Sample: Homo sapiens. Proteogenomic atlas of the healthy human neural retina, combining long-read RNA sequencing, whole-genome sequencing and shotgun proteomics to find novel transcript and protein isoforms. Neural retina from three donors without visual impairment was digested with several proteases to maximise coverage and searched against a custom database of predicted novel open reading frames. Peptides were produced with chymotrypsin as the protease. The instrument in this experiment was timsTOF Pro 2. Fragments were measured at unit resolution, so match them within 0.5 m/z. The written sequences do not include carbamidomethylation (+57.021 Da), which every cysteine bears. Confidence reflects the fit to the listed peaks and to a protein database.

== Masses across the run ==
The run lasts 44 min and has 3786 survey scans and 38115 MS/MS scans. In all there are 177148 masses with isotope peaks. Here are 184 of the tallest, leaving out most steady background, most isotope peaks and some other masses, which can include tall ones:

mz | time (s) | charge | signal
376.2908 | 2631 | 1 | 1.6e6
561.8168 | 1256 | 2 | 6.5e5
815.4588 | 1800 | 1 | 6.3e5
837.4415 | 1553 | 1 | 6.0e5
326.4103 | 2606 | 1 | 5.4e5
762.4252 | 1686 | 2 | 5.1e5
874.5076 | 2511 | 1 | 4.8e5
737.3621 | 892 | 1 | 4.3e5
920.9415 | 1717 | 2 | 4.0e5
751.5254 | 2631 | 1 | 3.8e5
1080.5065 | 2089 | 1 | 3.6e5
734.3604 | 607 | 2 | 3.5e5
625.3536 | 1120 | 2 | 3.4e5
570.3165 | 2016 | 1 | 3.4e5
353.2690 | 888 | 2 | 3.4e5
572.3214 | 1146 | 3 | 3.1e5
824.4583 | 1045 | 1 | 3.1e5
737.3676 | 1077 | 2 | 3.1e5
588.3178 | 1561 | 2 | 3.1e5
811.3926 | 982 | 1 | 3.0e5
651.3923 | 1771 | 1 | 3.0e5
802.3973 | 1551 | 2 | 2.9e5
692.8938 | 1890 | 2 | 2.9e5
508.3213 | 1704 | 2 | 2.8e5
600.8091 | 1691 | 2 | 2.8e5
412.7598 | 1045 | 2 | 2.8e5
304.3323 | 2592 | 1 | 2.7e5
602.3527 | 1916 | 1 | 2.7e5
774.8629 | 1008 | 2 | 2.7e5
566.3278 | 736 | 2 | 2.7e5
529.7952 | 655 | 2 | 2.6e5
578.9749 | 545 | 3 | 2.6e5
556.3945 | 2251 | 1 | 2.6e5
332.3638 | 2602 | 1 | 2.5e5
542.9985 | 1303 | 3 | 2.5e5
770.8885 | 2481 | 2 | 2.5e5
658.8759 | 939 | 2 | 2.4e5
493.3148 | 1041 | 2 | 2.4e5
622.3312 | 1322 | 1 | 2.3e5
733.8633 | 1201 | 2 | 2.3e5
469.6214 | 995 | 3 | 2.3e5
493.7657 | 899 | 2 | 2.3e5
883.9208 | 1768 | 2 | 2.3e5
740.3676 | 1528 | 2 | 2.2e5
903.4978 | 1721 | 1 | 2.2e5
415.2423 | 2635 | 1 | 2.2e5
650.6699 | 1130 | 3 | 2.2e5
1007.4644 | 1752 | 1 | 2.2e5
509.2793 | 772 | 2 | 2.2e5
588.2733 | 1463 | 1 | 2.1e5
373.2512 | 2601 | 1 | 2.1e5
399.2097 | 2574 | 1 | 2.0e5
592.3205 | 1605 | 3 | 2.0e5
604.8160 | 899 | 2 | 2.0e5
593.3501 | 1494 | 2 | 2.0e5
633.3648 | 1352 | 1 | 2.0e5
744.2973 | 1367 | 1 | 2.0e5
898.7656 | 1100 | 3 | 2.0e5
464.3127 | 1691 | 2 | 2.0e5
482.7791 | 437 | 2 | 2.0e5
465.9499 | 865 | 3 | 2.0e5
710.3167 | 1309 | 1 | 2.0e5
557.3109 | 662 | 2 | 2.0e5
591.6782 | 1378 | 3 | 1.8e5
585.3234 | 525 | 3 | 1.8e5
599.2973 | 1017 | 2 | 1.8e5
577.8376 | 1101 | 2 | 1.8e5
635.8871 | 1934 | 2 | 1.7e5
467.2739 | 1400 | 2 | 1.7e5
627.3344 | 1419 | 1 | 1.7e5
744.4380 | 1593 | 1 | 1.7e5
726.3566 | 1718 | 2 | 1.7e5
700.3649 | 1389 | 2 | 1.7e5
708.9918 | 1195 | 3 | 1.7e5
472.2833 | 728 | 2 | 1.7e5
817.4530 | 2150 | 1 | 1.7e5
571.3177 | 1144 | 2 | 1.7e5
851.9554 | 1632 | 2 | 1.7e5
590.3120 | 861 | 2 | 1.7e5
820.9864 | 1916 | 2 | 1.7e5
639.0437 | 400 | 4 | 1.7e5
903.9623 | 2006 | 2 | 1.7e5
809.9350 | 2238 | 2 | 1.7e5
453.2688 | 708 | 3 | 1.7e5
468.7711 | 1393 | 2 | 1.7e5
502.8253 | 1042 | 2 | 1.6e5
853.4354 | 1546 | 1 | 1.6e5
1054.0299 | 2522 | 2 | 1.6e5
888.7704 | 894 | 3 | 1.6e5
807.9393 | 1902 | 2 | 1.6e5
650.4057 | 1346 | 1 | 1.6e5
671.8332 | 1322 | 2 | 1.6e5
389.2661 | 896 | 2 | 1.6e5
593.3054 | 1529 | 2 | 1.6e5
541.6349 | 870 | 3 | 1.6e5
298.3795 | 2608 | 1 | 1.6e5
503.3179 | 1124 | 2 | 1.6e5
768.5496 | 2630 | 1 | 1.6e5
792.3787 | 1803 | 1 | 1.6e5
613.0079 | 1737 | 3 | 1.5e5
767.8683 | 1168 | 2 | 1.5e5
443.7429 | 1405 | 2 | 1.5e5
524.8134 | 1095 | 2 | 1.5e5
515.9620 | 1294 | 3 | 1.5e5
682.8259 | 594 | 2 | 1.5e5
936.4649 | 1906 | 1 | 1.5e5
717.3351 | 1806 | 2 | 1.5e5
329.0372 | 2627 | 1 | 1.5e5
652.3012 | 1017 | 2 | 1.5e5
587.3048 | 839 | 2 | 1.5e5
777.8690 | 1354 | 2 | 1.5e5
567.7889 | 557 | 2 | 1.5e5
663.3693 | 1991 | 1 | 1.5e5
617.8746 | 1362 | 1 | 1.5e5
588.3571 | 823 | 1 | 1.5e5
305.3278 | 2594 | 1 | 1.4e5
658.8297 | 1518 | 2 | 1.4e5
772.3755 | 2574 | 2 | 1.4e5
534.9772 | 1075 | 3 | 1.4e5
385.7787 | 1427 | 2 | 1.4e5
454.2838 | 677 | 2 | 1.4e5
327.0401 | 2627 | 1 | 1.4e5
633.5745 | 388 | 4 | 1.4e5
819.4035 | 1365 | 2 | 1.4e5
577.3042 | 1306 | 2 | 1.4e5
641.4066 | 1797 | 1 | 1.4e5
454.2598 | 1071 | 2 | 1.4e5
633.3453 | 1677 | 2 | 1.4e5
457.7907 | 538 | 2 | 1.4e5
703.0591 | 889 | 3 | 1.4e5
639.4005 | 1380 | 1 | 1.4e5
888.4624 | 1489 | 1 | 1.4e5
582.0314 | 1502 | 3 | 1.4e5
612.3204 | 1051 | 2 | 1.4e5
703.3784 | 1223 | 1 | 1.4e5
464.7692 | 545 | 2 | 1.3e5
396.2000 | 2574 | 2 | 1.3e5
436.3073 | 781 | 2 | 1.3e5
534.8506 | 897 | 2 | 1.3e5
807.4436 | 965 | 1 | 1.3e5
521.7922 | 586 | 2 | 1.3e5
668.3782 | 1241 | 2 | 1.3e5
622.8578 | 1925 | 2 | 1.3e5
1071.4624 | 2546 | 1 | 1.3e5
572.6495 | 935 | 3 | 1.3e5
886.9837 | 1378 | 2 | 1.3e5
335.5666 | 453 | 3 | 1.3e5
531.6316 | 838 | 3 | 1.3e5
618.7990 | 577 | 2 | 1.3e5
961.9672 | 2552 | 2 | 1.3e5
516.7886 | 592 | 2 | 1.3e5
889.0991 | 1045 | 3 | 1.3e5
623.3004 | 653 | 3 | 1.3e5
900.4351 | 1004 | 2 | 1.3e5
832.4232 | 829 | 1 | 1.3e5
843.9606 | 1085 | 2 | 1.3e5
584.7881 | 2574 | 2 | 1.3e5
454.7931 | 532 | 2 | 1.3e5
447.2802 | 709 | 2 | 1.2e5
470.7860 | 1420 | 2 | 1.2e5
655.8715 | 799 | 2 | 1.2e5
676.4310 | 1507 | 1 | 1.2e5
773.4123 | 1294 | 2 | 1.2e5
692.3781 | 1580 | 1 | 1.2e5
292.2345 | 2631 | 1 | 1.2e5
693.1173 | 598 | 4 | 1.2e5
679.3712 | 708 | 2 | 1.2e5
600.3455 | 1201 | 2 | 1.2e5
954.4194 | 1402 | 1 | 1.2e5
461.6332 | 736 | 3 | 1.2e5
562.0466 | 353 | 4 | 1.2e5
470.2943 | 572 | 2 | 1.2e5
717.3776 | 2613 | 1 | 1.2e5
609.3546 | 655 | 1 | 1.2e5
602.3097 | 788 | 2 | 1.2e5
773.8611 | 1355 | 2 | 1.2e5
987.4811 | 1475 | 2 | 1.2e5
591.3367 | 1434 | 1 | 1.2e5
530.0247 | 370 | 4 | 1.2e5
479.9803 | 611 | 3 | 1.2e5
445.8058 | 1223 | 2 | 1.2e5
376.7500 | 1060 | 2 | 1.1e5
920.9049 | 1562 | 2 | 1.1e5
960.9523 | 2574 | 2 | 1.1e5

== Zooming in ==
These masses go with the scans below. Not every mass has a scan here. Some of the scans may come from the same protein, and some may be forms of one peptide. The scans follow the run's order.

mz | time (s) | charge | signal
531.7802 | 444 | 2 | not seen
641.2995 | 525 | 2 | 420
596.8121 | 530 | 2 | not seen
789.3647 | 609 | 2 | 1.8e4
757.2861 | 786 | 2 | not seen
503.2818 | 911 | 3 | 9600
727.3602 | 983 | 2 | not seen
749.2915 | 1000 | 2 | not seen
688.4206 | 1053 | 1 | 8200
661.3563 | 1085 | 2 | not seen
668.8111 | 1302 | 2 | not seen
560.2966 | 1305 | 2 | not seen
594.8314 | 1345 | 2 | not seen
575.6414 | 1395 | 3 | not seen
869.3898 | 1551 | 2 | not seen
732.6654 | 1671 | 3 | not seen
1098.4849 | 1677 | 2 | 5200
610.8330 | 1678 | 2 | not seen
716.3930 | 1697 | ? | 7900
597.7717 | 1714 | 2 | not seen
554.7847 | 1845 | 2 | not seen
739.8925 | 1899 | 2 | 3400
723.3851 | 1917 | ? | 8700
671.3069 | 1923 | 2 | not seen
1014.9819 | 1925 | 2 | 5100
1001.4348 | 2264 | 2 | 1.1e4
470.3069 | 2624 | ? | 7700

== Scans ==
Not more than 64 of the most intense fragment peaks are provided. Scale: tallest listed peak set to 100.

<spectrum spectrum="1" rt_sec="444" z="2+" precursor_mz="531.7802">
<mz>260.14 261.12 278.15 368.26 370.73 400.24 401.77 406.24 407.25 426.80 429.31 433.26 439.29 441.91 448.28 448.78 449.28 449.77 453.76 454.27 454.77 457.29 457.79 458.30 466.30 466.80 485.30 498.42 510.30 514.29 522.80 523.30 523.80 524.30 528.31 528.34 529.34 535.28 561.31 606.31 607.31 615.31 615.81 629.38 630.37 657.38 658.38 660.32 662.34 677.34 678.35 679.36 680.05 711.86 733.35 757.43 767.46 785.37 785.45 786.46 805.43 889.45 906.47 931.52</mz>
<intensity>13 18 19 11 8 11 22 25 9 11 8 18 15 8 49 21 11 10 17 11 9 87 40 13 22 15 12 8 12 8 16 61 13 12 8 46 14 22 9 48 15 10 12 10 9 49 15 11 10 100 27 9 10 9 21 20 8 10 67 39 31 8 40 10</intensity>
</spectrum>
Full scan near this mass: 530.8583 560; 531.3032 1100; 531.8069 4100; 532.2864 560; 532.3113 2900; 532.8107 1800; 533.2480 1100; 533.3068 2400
Best candidate: GVTKAAEKQM - confident, 99%
From: Calreticulin (CALR, P27797)
Explained peaks:
260.14: y2-H2O
261.12: y2-NH3
278.15: y2
368.26: b4-H2O
406.24: y3
407.25: y3 M+1
439.29: b5-H2O
453.76: y8++
457.29: b5
510.30: b6-H2O
522.80: prec-H2O++
528.34: b6
529.34: b6 M+1
535.28: y4
606.31: y5
607.31: y5 M+1
657.38: b7
658.38: b7 M+1
660.32: y6-NH3
677.34: y6
678.35: y6 M+1
767.46: b8-H2O
785.45: b8
786.46: b8 M+1
805.43: y7
889.45: y8-NH3
906.47: y8

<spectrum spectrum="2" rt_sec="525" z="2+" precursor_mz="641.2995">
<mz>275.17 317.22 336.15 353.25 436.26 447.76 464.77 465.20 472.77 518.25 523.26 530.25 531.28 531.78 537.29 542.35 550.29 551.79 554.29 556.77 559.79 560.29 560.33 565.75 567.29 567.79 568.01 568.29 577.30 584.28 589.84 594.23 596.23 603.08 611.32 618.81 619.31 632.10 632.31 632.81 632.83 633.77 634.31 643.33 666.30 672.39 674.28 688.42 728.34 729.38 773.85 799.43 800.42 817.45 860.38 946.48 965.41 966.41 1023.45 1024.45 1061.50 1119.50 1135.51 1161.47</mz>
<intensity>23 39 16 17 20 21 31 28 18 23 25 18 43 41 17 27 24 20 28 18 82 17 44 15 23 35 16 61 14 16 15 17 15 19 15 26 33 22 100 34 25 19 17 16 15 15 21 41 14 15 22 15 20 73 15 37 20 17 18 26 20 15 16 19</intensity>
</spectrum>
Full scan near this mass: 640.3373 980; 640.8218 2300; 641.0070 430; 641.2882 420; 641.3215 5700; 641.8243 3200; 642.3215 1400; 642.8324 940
Best candidate: YGDEEKDKGLQ - confident, 99%
From: Calreticulin (CALR, P27797)
Explained peaks:
317.22: y3
336.15: b3
465.20: b4
531.28: y9++
542.35: y5-H2O
559.79: y10++
560.33: y5
568.29: b10++
594.23: b5
632.31: prec-H2O++
688.42: y6
799.43: y7-H2O
800.42: y7-NH3
817.45: y7
946.48: y8
965.41: b8
1061.50: y9
1135.51: b10

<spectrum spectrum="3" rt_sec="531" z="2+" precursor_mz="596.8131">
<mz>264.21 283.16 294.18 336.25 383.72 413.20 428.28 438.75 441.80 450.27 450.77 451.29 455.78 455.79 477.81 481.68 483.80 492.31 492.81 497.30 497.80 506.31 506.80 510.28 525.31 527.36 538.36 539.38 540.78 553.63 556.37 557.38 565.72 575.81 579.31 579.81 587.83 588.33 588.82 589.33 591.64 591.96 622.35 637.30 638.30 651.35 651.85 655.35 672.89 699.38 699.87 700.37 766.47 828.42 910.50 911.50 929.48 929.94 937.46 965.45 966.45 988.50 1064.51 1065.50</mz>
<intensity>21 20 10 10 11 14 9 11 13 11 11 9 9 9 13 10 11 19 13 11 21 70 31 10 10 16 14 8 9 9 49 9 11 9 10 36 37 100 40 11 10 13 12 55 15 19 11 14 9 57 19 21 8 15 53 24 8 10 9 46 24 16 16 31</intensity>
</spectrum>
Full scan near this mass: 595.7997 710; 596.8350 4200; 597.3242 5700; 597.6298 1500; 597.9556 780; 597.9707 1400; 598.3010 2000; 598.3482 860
Best candidate: KVEKAPQETY - confident, 99%
From: 26S proteasome regulatory subunit 4 (PSMC1, P62191)
Explained peaks:
283.16: y2
506.31: b9++
538.36: b5-H2O
556.37: b5
557.38: b5 M+1
587.83: prec-H2O++
637.30: y5
638.30: y5 M+1
910.50: b8
911.50: b8 M+1
965.45: y8
966.45: y8 M+1
1064.51: y9

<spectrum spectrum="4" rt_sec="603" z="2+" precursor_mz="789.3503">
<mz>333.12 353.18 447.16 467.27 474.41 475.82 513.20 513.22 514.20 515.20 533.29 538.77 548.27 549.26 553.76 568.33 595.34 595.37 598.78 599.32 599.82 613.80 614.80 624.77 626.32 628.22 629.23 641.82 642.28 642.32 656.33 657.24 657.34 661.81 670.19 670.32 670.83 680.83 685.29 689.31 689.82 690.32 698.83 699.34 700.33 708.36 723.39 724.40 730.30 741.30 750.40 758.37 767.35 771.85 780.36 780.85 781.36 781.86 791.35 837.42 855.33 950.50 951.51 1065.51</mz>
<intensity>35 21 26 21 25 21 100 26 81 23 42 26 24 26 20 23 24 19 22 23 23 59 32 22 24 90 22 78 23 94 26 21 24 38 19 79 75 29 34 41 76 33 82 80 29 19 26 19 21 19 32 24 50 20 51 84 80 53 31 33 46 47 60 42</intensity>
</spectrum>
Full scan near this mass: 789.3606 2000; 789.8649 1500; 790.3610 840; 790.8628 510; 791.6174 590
Best candidate: TVKHEQNIDCGGGY - confident, 99%
From: Calreticulin (CALR, P27797)
Explained peaks:
353.18: y4
513.20: y5
595.34: b5
628.22: y6
629.23: y6 M+1
689.31: y12++
723.39: b6
741.30: y7
780.36: prec-H2O++
837.42: b7
855.33: y8
950.50: b8
1065.51: b9

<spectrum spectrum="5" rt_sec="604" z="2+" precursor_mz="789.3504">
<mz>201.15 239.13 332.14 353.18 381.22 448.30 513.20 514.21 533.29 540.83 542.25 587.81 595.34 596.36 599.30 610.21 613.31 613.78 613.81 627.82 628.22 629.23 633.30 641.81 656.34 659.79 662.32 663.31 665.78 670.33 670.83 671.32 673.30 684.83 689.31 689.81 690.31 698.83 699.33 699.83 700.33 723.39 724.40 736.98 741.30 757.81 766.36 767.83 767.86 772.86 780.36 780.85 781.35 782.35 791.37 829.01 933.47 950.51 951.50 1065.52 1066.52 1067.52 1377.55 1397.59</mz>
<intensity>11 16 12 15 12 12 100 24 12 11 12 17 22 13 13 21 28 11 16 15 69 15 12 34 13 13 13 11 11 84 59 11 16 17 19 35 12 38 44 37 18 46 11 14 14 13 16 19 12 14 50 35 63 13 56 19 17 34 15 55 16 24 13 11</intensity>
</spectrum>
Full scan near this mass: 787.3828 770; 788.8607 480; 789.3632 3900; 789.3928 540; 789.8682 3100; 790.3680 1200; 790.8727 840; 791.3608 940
Same precursor as scan 4 and at about the same time. Recurring here: scan 4's b6, b8, b9, y4, y5, y6, y7 and y12++.
Best candidate: TVKHEQNIDCGGGY - confident, 99%
From: Calreticulin (CALR, P27797)
Explained peaks:
201.15: b2
239.13: y2
353.18: y4
448.30: b4-H2O
513.20: y5
514.21: y5 M+1
533.29: b9++
595.34: b5
610.21: y6-H2O
613.31: b10++
628.22: y6
629.23: y6 M+1
641.81: b11++
670.33: b12++
689.31: y12++
698.83: b13++
723.39: b6
724.40: b6 M+1
741.30: y7
780.36: prec-H2O++
933.47: b8-NH3
950.51: b8
951.50: b8 M+1
1065.52: b9
1066.52: b9 M+1
1377.55: y12

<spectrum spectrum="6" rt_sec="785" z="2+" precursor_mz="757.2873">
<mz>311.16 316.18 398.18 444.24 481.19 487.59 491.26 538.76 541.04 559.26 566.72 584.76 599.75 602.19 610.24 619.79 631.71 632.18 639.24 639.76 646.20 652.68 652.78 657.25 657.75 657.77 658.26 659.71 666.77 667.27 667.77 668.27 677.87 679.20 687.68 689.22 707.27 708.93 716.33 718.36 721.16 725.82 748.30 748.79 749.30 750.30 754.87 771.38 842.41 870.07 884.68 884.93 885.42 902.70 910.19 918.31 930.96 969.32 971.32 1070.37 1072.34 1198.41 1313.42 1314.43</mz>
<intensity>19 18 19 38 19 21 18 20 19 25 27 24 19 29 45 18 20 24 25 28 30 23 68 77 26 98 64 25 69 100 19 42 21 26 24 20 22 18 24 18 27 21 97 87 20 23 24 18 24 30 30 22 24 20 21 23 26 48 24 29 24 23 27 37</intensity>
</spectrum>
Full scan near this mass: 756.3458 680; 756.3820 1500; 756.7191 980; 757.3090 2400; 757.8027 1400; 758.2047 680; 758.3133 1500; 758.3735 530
Best candidate: SLDQTDM[Oxidation]HGDSEY - confident, 99%
From: Calreticulin (CALR, P27797)
Explained peaks:
311.16: y2
316.18: b3
398.18: y3
444.24: b4
599.75: y10++
657.25: y11++
666.77: b12++
689.22: y6-H2O
707.27: y6
748.30: prec-H2O++
969.32: y8
1070.37: y9
1198.41: y10
1313.42: y11
1314.43: b12-H2O

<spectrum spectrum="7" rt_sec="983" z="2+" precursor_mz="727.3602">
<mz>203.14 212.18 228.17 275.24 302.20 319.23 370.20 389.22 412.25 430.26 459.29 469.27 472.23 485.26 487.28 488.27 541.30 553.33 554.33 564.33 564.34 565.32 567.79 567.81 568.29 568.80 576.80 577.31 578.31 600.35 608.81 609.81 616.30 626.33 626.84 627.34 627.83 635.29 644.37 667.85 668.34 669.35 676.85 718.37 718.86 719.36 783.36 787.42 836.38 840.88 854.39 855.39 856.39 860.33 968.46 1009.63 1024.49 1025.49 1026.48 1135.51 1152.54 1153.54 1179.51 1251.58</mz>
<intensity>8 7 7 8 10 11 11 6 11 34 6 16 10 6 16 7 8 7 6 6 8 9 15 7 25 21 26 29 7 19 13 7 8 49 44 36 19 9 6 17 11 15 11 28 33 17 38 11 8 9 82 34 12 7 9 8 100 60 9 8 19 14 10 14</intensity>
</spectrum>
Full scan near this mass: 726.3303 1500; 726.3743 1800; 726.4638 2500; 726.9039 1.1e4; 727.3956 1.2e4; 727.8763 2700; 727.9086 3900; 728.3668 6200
Best candidate: TTVQGIADDYDKK - confident, 99%
From: Eukaryotic translation initiation factor 1 (EIF1, P41567) (or a close relative)
Explained peaks:
203.14: b2
275.24: y2
302.20: b3
412.25: b4-H2O
430.26: b4
459.29: a5
469.27: b5-H2O
487.28: b5
488.27: b5 M+1
553.33: y4
567.79: y10-H2O++
576.80: y10++
600.35: b6
626.33: y11++
667.85: y12-H2O++
668.34: y5
676.85: y12++
718.37: prec-H2O++
783.36: y6
836.38: y7-H2O
854.39: y7
855.39: y7 M+1
1024.49: y9
1025.49: y9 M+1
1135.51: y10-NH3
1152.54: y10
1153.54: y10 M+1
1179.51: b11
1251.58: y11

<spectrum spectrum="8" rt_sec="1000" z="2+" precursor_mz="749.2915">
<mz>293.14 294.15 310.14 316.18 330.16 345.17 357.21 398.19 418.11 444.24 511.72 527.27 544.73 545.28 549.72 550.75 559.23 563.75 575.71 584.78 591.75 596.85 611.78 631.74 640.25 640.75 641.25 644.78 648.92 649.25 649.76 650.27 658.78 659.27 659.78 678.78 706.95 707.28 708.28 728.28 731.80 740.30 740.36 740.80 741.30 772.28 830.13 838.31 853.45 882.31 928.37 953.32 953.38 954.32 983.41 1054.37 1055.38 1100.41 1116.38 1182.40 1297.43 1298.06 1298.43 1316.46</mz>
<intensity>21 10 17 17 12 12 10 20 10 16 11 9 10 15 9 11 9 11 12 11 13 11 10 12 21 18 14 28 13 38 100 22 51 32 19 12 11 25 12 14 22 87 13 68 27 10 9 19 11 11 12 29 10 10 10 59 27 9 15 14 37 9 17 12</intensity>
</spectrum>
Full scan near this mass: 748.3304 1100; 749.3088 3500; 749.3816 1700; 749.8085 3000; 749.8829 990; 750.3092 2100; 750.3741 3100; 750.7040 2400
Compared with scan 6, the neutral mass is about 15.99 Da lighter. Recurring here: that scan's b3, b4, y3 and y6. Shifted by that mass, divided by the ion's charge: that scan's b12++ to 658.78, y8 to 953.32, y9 to 1054.37, y10 to 1182.40, y10++ to 591.75.
Best candidate: SLDQTDMHGDSEY - confident, 99%
From: Calreticulin (CALR, P27797)
Explained peaks:
293.14: y2-H2O
316.18: b3
398.19: y3
444.24: b4
527.27: b5-H2O
545.28: b5
591.75: y10++
649.25: y11++
658.78: b12++
707.28: y6
708.28: y6 M+1
740.30: prec-H2O++
838.31: y7
928.37: b8
953.32: y8
1054.37: y9
1055.38: y9 M+1
1100.41: b10
1182.40: y10
1297.43: y11
1316.46: b12

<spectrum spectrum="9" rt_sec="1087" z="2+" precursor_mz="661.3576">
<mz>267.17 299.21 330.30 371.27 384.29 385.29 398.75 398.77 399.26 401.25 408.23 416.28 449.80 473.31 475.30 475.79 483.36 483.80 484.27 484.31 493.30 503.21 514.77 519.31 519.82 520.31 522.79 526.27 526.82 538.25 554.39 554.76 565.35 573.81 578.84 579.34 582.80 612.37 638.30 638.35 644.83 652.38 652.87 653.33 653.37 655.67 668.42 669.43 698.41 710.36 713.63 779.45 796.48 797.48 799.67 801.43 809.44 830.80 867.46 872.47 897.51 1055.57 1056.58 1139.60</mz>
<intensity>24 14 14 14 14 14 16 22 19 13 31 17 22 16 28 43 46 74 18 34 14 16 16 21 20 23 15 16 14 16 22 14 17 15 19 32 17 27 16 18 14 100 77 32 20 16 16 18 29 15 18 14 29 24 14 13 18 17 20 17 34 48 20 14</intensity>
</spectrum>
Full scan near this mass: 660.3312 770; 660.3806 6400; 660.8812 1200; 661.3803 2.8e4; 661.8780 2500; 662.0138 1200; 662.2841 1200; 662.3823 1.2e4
Best candidate: LAKAVANQTSATF - confident, 99%
From: 26S proteasome regulatory subunit 4 (PSMC1, P62191)
Explained peaks:
267.17: y2
384.29: b4
483.36: b5
526.27: y5
554.39: b6
652.38: prec-H2O++
668.42: b7
779.45: b8-NH3
796.48: b8
897.51: b9
1055.57: b11
1056.58: b11 M+1
1139.60: b12-NH3

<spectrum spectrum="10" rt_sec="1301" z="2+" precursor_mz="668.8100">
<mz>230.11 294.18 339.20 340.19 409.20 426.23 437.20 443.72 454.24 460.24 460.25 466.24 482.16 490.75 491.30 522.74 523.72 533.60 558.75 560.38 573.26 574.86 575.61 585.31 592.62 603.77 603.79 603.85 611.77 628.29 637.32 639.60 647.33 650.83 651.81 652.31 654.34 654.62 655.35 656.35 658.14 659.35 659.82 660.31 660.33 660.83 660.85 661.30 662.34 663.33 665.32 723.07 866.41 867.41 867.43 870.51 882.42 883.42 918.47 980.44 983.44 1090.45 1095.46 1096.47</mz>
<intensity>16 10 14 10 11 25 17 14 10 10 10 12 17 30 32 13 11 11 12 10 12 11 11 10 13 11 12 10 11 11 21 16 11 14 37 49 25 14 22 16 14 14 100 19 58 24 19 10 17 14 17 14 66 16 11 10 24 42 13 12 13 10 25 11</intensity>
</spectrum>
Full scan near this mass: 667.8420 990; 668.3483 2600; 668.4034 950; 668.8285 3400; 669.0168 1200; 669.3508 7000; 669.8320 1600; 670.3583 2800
Best candidate: QIDNPDYKGTW - confident, 99%
From: Calreticulin (CALR, P27797)
Explained peaks:
339.20: b3-H2O
454.24: b4-NH3
490.75: y8++
491.30: y4
637.32: y5-NH3
654.34: y5
659.82: prec-H2O++
665.32: b6-H2O
866.41: y7
867.41: y7 M+1
980.44: y8
1095.46: y9
1096.47: y9 M+1

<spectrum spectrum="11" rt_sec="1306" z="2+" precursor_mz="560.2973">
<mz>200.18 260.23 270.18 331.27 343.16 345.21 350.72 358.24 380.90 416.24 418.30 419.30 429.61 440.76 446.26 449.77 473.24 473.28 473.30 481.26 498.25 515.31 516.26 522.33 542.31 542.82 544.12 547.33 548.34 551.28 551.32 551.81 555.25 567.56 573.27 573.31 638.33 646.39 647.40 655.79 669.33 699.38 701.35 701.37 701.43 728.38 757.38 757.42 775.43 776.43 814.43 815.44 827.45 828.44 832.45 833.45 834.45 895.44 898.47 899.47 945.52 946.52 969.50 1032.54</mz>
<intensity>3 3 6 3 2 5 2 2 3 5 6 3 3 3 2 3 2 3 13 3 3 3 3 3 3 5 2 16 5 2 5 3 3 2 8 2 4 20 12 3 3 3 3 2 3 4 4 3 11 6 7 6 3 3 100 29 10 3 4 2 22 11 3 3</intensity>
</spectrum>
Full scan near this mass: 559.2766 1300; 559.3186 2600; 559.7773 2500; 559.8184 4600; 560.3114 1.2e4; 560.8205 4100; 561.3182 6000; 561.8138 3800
Best candidate: SSIGEVESAKL - confident, 99%
From: ELAV-like protein 1 (ELAVL1, Q15717)
Explained peaks:
270.18: b3-H2O
331.27: y3
345.21: b4
418.30: y4
446.26: a5
473.30: y9++
547.33: y5
548.34: y5 M+1
555.25: b6-H2O
573.27: b6
646.39: y6
757.38: y7-H2O
775.43: y7
776.43: y7 M+1
814.43: y8-H2O
832.45: y8
833.45: y8 M+1
945.52: y9
946.52: y9 M+1
1032.54: y10

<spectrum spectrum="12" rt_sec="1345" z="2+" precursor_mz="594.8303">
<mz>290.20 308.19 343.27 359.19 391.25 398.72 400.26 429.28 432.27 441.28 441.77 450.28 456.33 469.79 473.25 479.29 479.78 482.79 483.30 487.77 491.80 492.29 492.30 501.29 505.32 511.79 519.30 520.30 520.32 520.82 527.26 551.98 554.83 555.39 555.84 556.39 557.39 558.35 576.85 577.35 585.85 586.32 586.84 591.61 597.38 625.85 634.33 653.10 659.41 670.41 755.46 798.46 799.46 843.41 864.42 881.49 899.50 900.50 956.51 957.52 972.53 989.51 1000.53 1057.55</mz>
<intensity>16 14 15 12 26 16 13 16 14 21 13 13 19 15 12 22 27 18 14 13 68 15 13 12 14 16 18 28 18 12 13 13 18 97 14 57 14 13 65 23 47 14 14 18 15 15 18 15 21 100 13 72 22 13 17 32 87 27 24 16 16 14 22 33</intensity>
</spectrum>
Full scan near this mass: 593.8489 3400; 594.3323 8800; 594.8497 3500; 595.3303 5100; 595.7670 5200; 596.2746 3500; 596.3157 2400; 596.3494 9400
Best candidate: SRVLVDQTTGL - confident, 99%
From: ELAV-like protein 1 (ELAVL1, Q15717)
Explained peaks:
290.20: y3
343.27: b3
391.25: y4
456.33: b4
519.30: y5
555.39: b5
585.85: prec-H2O++
634.33: y6
670.41: b6
798.46: b7
799.46: b7 M+1
881.49: b8-H2O
899.50: b8
900.50: b8 M+1
1000.53: b9
1057.55: b10

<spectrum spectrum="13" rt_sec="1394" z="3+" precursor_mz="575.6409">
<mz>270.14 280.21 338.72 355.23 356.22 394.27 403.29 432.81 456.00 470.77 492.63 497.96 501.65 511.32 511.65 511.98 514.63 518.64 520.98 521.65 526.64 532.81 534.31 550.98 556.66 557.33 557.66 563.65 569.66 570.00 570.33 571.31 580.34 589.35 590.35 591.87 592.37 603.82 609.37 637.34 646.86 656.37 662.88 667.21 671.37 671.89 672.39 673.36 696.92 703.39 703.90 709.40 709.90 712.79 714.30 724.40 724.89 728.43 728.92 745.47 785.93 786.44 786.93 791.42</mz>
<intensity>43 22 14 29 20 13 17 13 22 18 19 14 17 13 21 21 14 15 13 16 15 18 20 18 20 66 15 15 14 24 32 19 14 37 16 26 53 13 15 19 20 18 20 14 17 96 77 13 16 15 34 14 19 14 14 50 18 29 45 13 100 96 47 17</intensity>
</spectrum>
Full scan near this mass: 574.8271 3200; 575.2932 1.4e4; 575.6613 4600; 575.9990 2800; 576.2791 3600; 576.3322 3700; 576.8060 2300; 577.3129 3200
Best candidate: GPDICGPGTKKVHVIF - probable, 90%
From: Calreticulin (CALR, P27797)
Explained peaks:
270.14: b3
563.65: y10++
591.87: y11++
671.89: y12++
728.43: y13++
785.93: y14++

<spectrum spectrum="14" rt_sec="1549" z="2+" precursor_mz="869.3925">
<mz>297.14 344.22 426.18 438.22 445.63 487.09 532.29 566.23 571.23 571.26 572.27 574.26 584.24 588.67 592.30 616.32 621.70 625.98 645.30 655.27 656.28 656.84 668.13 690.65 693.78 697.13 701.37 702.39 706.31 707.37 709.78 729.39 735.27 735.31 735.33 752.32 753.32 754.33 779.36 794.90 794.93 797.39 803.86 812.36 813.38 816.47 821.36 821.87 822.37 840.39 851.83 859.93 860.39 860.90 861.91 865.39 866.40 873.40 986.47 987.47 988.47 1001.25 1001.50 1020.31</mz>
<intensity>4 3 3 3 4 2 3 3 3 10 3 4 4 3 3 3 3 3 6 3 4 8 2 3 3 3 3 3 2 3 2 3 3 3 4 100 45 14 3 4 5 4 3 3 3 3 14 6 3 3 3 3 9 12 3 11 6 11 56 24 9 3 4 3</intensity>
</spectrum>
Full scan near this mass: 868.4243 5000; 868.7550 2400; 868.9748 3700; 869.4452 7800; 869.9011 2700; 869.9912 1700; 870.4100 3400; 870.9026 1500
Best candidate: ADASKGDDLLPAGTEDY - confident, 99%
From: Eukaryotic translation initiation factor 1 (EIF1, P41567)
Explained peaks:
297.14: y2
426.18: y3
566.23: y5-H2O
584.24: y5
645.30: b7
655.27: y6
656.84: b14++
752.32: y7
753.32: y7 M+1
860.39: prec-H2O++
865.39: y8
866.40: y8 M+1
873.40: b9
986.47: b10
987.47: b10 M+1

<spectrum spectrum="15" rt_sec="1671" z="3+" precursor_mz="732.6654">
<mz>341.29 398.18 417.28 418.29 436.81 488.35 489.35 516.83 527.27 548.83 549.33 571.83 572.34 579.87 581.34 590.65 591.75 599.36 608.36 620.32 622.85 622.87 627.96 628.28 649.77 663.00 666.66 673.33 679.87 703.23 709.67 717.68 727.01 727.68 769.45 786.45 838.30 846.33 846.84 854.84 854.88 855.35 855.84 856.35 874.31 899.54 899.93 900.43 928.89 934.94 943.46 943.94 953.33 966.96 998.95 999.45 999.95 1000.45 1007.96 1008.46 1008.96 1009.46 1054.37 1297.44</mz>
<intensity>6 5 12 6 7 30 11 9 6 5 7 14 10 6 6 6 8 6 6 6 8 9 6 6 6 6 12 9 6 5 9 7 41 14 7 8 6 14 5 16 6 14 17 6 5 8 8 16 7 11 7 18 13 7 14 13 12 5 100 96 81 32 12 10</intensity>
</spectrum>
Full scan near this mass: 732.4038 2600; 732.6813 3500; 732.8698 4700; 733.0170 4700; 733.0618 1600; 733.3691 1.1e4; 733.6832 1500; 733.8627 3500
Compared with scan 8, this peptide measures about 698.41 Da heavier. The peaks in common include scan 8's y3, y7, y8, y9, y10++ and y11. Shifted by that mass, divided by the ion's charge: that scan's b12++ to 1007.96 (b18++ here).
Best candidate: VKLFPNSLDQTDMHGDSEY - confident, 99%
From: Calreticulin (CALR, P27797)
Explained peaks:
341.29: b3
398.18: y3
488.35: b4
489.35: b4 M+1
571.83: b10++
591.75: y10++
679.87: b12++
727.01: prec-H2O+++
769.45: b7-NH3
786.45: b7
838.30: y7
854.84: y15++
899.54: b8
899.93: b16++
943.94: b17++
953.33: y8
998.95: b18-H2O++
1007.96: b18++
1054.37: y9
1297.44: y11

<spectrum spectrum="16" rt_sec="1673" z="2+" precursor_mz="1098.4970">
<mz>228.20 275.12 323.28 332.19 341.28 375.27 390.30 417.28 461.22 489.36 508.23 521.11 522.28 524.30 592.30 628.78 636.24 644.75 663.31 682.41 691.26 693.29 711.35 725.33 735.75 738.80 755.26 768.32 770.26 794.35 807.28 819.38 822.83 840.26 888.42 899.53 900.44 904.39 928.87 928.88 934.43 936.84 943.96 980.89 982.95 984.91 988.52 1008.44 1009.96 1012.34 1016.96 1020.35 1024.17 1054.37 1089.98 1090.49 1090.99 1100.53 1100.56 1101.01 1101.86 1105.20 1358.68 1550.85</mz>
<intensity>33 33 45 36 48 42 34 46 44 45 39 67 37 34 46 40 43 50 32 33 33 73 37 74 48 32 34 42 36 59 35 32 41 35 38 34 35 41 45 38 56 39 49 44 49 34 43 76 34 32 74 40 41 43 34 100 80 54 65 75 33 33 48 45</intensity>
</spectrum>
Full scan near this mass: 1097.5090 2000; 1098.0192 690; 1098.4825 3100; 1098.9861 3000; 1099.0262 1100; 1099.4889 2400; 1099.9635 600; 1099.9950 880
Same neutral mass as scan 15, at another charge and at about the same time. Recurring here: scan 15's b3, b8 and y9.
Best candidate: VKLFPNSLDQTDMHGDSEY - probable, 90%
From: Calreticulin (CALR, P27797)
Explained peaks:
228.20: b2
323.28: b3-H2O
341.28: b3
682.41: b6-NH3
899.53: b8
984.91: y17++
1054.37: y9
1358.68: b12

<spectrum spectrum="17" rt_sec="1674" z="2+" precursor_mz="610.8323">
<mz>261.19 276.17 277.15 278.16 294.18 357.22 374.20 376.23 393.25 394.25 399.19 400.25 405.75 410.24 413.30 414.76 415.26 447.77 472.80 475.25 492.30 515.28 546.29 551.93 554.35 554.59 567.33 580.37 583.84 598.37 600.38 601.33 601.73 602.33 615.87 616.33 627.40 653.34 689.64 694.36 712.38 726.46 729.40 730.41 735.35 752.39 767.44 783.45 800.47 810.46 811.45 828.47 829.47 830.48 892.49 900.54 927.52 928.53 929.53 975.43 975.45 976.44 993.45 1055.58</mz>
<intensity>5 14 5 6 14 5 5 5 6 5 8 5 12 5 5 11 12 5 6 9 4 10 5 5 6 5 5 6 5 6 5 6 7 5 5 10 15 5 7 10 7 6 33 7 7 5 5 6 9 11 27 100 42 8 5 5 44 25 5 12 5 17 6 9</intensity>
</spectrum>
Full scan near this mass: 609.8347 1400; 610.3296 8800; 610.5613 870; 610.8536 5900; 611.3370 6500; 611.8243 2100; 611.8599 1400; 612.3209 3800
Best candidate: SNKGQTLVVQF - confident, 99%
From: Calreticulin (CALR, P27797)
Explained peaks:
276.17: y2-H2O
294.18: y2
376.23: y3-NH3
393.25: y3
414.76: b8++
475.25: y4-NH3
492.30: y4
515.28: b5
567.33: y10++
598.37: b6-H2O
616.33: b6
712.38: b7-NH3
729.40: b7
730.41: b7 M+1
800.47: a8
810.46: b8-H2O
811.45: b8-NH3
828.47: b8
829.47: b8 M+1
927.52: b9
928.53: b9 M+1
1055.58: b10

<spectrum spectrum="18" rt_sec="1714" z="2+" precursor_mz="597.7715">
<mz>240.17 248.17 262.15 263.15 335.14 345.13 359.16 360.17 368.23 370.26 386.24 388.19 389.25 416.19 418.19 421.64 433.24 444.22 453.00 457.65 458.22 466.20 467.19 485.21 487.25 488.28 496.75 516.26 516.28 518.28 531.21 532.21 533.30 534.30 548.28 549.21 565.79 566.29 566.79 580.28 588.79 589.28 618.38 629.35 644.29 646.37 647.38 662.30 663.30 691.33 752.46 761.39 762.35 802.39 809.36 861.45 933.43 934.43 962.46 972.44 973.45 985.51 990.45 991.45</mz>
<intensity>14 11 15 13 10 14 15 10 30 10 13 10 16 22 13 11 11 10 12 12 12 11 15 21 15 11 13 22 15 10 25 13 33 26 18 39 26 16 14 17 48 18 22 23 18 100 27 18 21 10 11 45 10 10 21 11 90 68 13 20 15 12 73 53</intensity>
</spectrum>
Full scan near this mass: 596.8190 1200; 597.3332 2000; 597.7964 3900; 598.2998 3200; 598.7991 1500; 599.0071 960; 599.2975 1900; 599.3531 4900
Best candidate: KEQFLDGDGW - confident, 99%
From: Calreticulin (CALR, P27797)
Explained peaks:
240.17: b2-H2O
262.15: y2
359.16: y3-H2O
368.23: b3-H2O
386.24: b3
416.19: y4-H2O
516.26: b4-NH3
531.21: y5-H2O
533.30: b4
549.21: y5
588.79: prec-H2O++
629.35: b5-NH3
644.29: y6-H2O
646.37: b5
647.38: b5 M+1
662.30: y6
761.39: b6
762.35: b6 M+1
809.36: y7
933.43: b8
934.43: b8 M+1
972.44: b9-H2O
990.45: b9
991.45: b9 M+1

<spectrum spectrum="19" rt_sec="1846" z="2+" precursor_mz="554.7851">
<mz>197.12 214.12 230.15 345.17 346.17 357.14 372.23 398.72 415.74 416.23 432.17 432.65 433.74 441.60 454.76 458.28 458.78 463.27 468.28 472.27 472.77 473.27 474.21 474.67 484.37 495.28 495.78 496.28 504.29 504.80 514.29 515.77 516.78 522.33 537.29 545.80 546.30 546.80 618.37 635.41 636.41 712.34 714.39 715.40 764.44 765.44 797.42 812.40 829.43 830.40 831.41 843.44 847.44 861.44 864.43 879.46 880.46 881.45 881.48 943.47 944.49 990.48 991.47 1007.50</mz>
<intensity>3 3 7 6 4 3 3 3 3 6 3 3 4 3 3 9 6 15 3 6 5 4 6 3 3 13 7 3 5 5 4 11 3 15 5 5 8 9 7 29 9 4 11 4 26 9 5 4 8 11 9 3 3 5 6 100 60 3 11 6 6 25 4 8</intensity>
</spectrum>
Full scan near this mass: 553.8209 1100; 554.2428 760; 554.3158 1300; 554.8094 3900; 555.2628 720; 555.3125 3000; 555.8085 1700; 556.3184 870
Best candidate: TQDELRSLF - confident, 99%
From: ELAV-like protein 1 (ELAVL1, Q15717)
Explained peaks:
230.15: b2
345.17: b3
474.21: b4
495.28: y8-H2O++
522.33: y4
545.80: prec-H2O++
618.37: y5-NH3
635.41: y5
636.41: y5 M+1
764.44: y6
765.44: y6 M+1
812.40: b7-H2O
830.40: b7
861.44: y7-H2O
879.46: y7
880.46: y7 M+1
943.47: b8
990.48: y8-NH3
991.47: y8-NH3 M+1
1007.50: y8

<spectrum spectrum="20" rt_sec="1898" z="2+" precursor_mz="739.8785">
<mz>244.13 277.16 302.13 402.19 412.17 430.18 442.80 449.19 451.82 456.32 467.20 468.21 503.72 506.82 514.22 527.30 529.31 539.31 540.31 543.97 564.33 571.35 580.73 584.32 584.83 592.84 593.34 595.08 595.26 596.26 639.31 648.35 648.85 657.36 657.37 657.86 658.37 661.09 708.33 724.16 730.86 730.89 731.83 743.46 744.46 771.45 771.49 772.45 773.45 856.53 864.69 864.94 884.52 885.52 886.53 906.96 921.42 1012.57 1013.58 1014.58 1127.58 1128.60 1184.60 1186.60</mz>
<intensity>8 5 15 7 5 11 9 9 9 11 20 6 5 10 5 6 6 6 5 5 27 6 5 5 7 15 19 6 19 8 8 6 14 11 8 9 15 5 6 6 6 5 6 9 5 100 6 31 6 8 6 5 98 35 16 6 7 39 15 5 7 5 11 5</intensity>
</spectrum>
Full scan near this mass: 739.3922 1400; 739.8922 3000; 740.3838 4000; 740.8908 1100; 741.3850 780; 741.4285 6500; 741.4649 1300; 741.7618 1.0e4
Best candidate: SVIRDSLLQDGEF - confident, 99%
From: Profilin-1 (PFN1, P07737)
Explained peaks:
277.16: y2-H2O
442.80: b8++
449.19: y4-H2O
456.32: b4
467.20: y4
468.21: y4 M+1
506.82: b9++
564.33: b10++
571.35: b5
592.84: b11++
595.26: y5
596.26: y5 M+1
657.36: b12++
658.37: b6
708.33: y6
730.86: prec-H2O++
743.46: a7
771.45: b7
856.53: a8
884.52: b8
885.52: b8 M+1
1012.57: b9
1013.58: b9 M+1
1127.58: b10
1128.60: b10 M+1
1184.60: b11

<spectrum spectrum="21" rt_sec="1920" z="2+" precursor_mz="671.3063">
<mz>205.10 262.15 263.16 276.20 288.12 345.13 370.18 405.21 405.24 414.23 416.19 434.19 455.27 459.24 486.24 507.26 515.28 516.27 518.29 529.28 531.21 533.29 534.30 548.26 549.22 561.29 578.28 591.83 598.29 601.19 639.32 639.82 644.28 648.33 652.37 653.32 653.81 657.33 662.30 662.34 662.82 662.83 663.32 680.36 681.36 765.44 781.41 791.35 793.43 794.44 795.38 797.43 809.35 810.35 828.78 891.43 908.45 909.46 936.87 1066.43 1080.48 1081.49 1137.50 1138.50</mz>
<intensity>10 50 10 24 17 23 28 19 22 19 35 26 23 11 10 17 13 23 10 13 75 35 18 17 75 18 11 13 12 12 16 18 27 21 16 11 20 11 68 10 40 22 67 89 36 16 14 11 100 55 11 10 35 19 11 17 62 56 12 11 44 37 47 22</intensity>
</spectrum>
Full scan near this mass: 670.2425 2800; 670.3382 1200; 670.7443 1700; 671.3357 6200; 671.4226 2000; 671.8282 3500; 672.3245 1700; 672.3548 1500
Compared with scan 18, the neutral mass is about 147.07 Da heavier. The peaks in common include scan 18's y2, y5 and y7. Moved by the same mass: scan 18's b3 to 533.29 (b4 here), b4 to 680.36 (b5 here), b5 to 793.43 (b6 here), b6 to 908.45 (b7 here), b8 to 1080.48 (b9 here).
Best candidate: FKEQFLDGDGW - confident, 99%
From: Calreticulin (CALR, P27797)
Explained peaks:
205.10: y1
262.15: y2
276.20: b2
405.24: b3
416.19: y4-H2O
434.19: y4
515.28: b4-H2O
516.27: b4-NH3
533.29: b4
549.22: y5
644.28: y6-H2O
652.37: a5
680.36: b5
681.36: b5 M+1
765.44: a6
791.35: y7-H2O
793.43: b6
794.44: b6 M+1
809.35: y7
810.35: y7 M+1
891.43: b7-NH3
908.45: b7
1066.43: y9
1080.48: b9
1081.49: b9 M+1
1137.50: b10
1138.50: b10 M+1

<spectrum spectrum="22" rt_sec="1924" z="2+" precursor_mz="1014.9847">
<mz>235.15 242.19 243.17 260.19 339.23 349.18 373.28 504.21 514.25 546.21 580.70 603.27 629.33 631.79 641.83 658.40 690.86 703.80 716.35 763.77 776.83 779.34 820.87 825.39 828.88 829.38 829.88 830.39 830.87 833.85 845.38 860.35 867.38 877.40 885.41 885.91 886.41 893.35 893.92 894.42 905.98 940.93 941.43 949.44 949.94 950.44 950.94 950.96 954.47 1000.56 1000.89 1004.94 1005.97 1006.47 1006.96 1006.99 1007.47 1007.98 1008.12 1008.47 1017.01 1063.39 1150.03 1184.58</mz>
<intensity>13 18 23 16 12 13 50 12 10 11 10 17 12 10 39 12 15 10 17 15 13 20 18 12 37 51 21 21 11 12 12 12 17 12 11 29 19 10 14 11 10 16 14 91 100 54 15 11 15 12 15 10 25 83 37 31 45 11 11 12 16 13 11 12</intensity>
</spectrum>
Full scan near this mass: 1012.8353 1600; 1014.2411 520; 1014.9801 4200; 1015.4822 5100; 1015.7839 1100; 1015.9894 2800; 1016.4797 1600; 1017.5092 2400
Best candidate: ACNGTVIEHPEYGEVIQL - confident, 99%
From: Eukaryotic translation initiation factor 1 (EIF1, P41567) (or a close relative)
Explained peaks:
242.19: y2-H2O
243.17: y2-NH3
260.19: y2
373.28: y3
504.21: b5
603.27: b6
658.40: y6
716.35: b7
828.88: b15++
845.38: b8
949.44: b17++
1006.47: prec-H2O++
1006.96: prec-NH3++
1184.58: y10

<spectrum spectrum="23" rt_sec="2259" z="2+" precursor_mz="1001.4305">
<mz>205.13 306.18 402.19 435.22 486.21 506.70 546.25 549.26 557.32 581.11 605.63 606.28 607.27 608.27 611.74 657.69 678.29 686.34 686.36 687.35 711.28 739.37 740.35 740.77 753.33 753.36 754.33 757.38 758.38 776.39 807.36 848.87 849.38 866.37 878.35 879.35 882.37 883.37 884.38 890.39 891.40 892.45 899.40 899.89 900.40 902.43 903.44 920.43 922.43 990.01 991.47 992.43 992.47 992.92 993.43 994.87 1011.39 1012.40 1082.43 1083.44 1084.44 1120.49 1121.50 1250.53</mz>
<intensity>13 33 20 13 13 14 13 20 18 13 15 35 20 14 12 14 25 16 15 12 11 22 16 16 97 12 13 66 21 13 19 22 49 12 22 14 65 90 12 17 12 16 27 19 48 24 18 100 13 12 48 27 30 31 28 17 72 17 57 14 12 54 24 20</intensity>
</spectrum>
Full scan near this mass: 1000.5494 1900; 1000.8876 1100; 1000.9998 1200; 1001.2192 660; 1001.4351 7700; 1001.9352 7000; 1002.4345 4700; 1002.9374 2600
Best candidate: LITNDEAYAEEFGNETW - probable, 90%
From: Calreticulin (CALR, P27797)
Explained peaks:
205.13: y1
306.18: y2
435.22: y3
549.26: y4
557.32: b5
606.28: y5
686.34: b6
739.37: b7-H2O
753.33: y6
757.38: b7
758.38: b7 M+1
882.37: y7
892.45: a8
902.43: b8-H2O
920.43: b8
991.47: b9
992.92: prec-H2O++
1011.39: y8
1012.40: y8 M+1
1082.43: y9
1083.44: y9 M+1
1120.49: b10
1121.50: b10 M+1

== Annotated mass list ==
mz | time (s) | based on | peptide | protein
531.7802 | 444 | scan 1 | GVTKAAEKQM | CALR
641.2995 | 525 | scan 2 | YGDEEKDKGLQ | CALR
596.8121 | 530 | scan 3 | KVEKAPQETY | PSMC1
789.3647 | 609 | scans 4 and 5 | TVKHEQNIDCGGGY | CALR
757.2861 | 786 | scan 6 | SLDQTDM[Oxidation]HGDSEY | CALR
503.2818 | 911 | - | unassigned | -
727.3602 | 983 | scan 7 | TTVQGIADDYDKK | EIF1 (or a close relative)
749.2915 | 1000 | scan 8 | SLDQTDMHGDSEY | CALR
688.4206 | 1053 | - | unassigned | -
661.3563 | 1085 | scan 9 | LAKAVANQTSATF | PSMC1
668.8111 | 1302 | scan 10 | QIDNPDYKGTW | CALR
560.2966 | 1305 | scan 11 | SSIGEVESAKL | ELAVL1
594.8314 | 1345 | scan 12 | SRVLVDQTTGL | ELAVL1
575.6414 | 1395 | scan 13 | GPDICGPGTKKVHVIF | CALR
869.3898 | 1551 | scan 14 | ADASKGDDLLPAGTEDY | EIF1
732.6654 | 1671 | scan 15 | VKLFPNSLDQTDMHGDSEY | CALR
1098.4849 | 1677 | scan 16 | VKLFPNSLDQTDMHGDSEY | CALR
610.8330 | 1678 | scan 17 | SNKGQTLVVQF | CALR
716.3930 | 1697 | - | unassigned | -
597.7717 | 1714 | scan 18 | KEQFLDGDGW | CALR
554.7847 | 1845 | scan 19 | TQDELRSLF | ELAVL1
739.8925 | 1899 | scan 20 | SVIRDSLLQDGEF | PFN1
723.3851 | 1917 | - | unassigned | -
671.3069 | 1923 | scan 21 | FKEQFLDGDGW | CALR
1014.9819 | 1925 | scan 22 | ACNGTVIEHPEYGEVIQL | EIF1 (or a close relative)
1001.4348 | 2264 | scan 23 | LITNDEAYAEEFGNETW | CALR
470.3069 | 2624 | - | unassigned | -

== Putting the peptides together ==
- Scans 1, 2, 4, 5, 6, 8, 10, 13, 15, 16, 17, 18, 21 and 23: 11 peptides of Calreticulin (CALR, P27797). These scans cover residues 23-33, 57-67, 85-128, 133-148, 279-289 and 331-357 of its 417 residues.
- Scans 3 and 9: 2 peptides of 26S proteasome regulatory subunit 4 (PSMC1, P62191). These scans cover residues 175-184 and 235-247 of its 440 residues.
- Scans 7, 14 and 22: 3 peptides of Eukaryotic translation initiation factor 1 (EIF1, P41567). These scans cover residues 14-30, 45-57 and 68-85 of its 113 residues. 2 of the peptides could also come from a close relative.
- Scans 11, 12 and 19: 3 peptides of ELAV-like protein 1 (ELAVL1, Q15717). These scans cover residues 32-51 and 135-145 of its 326 residues.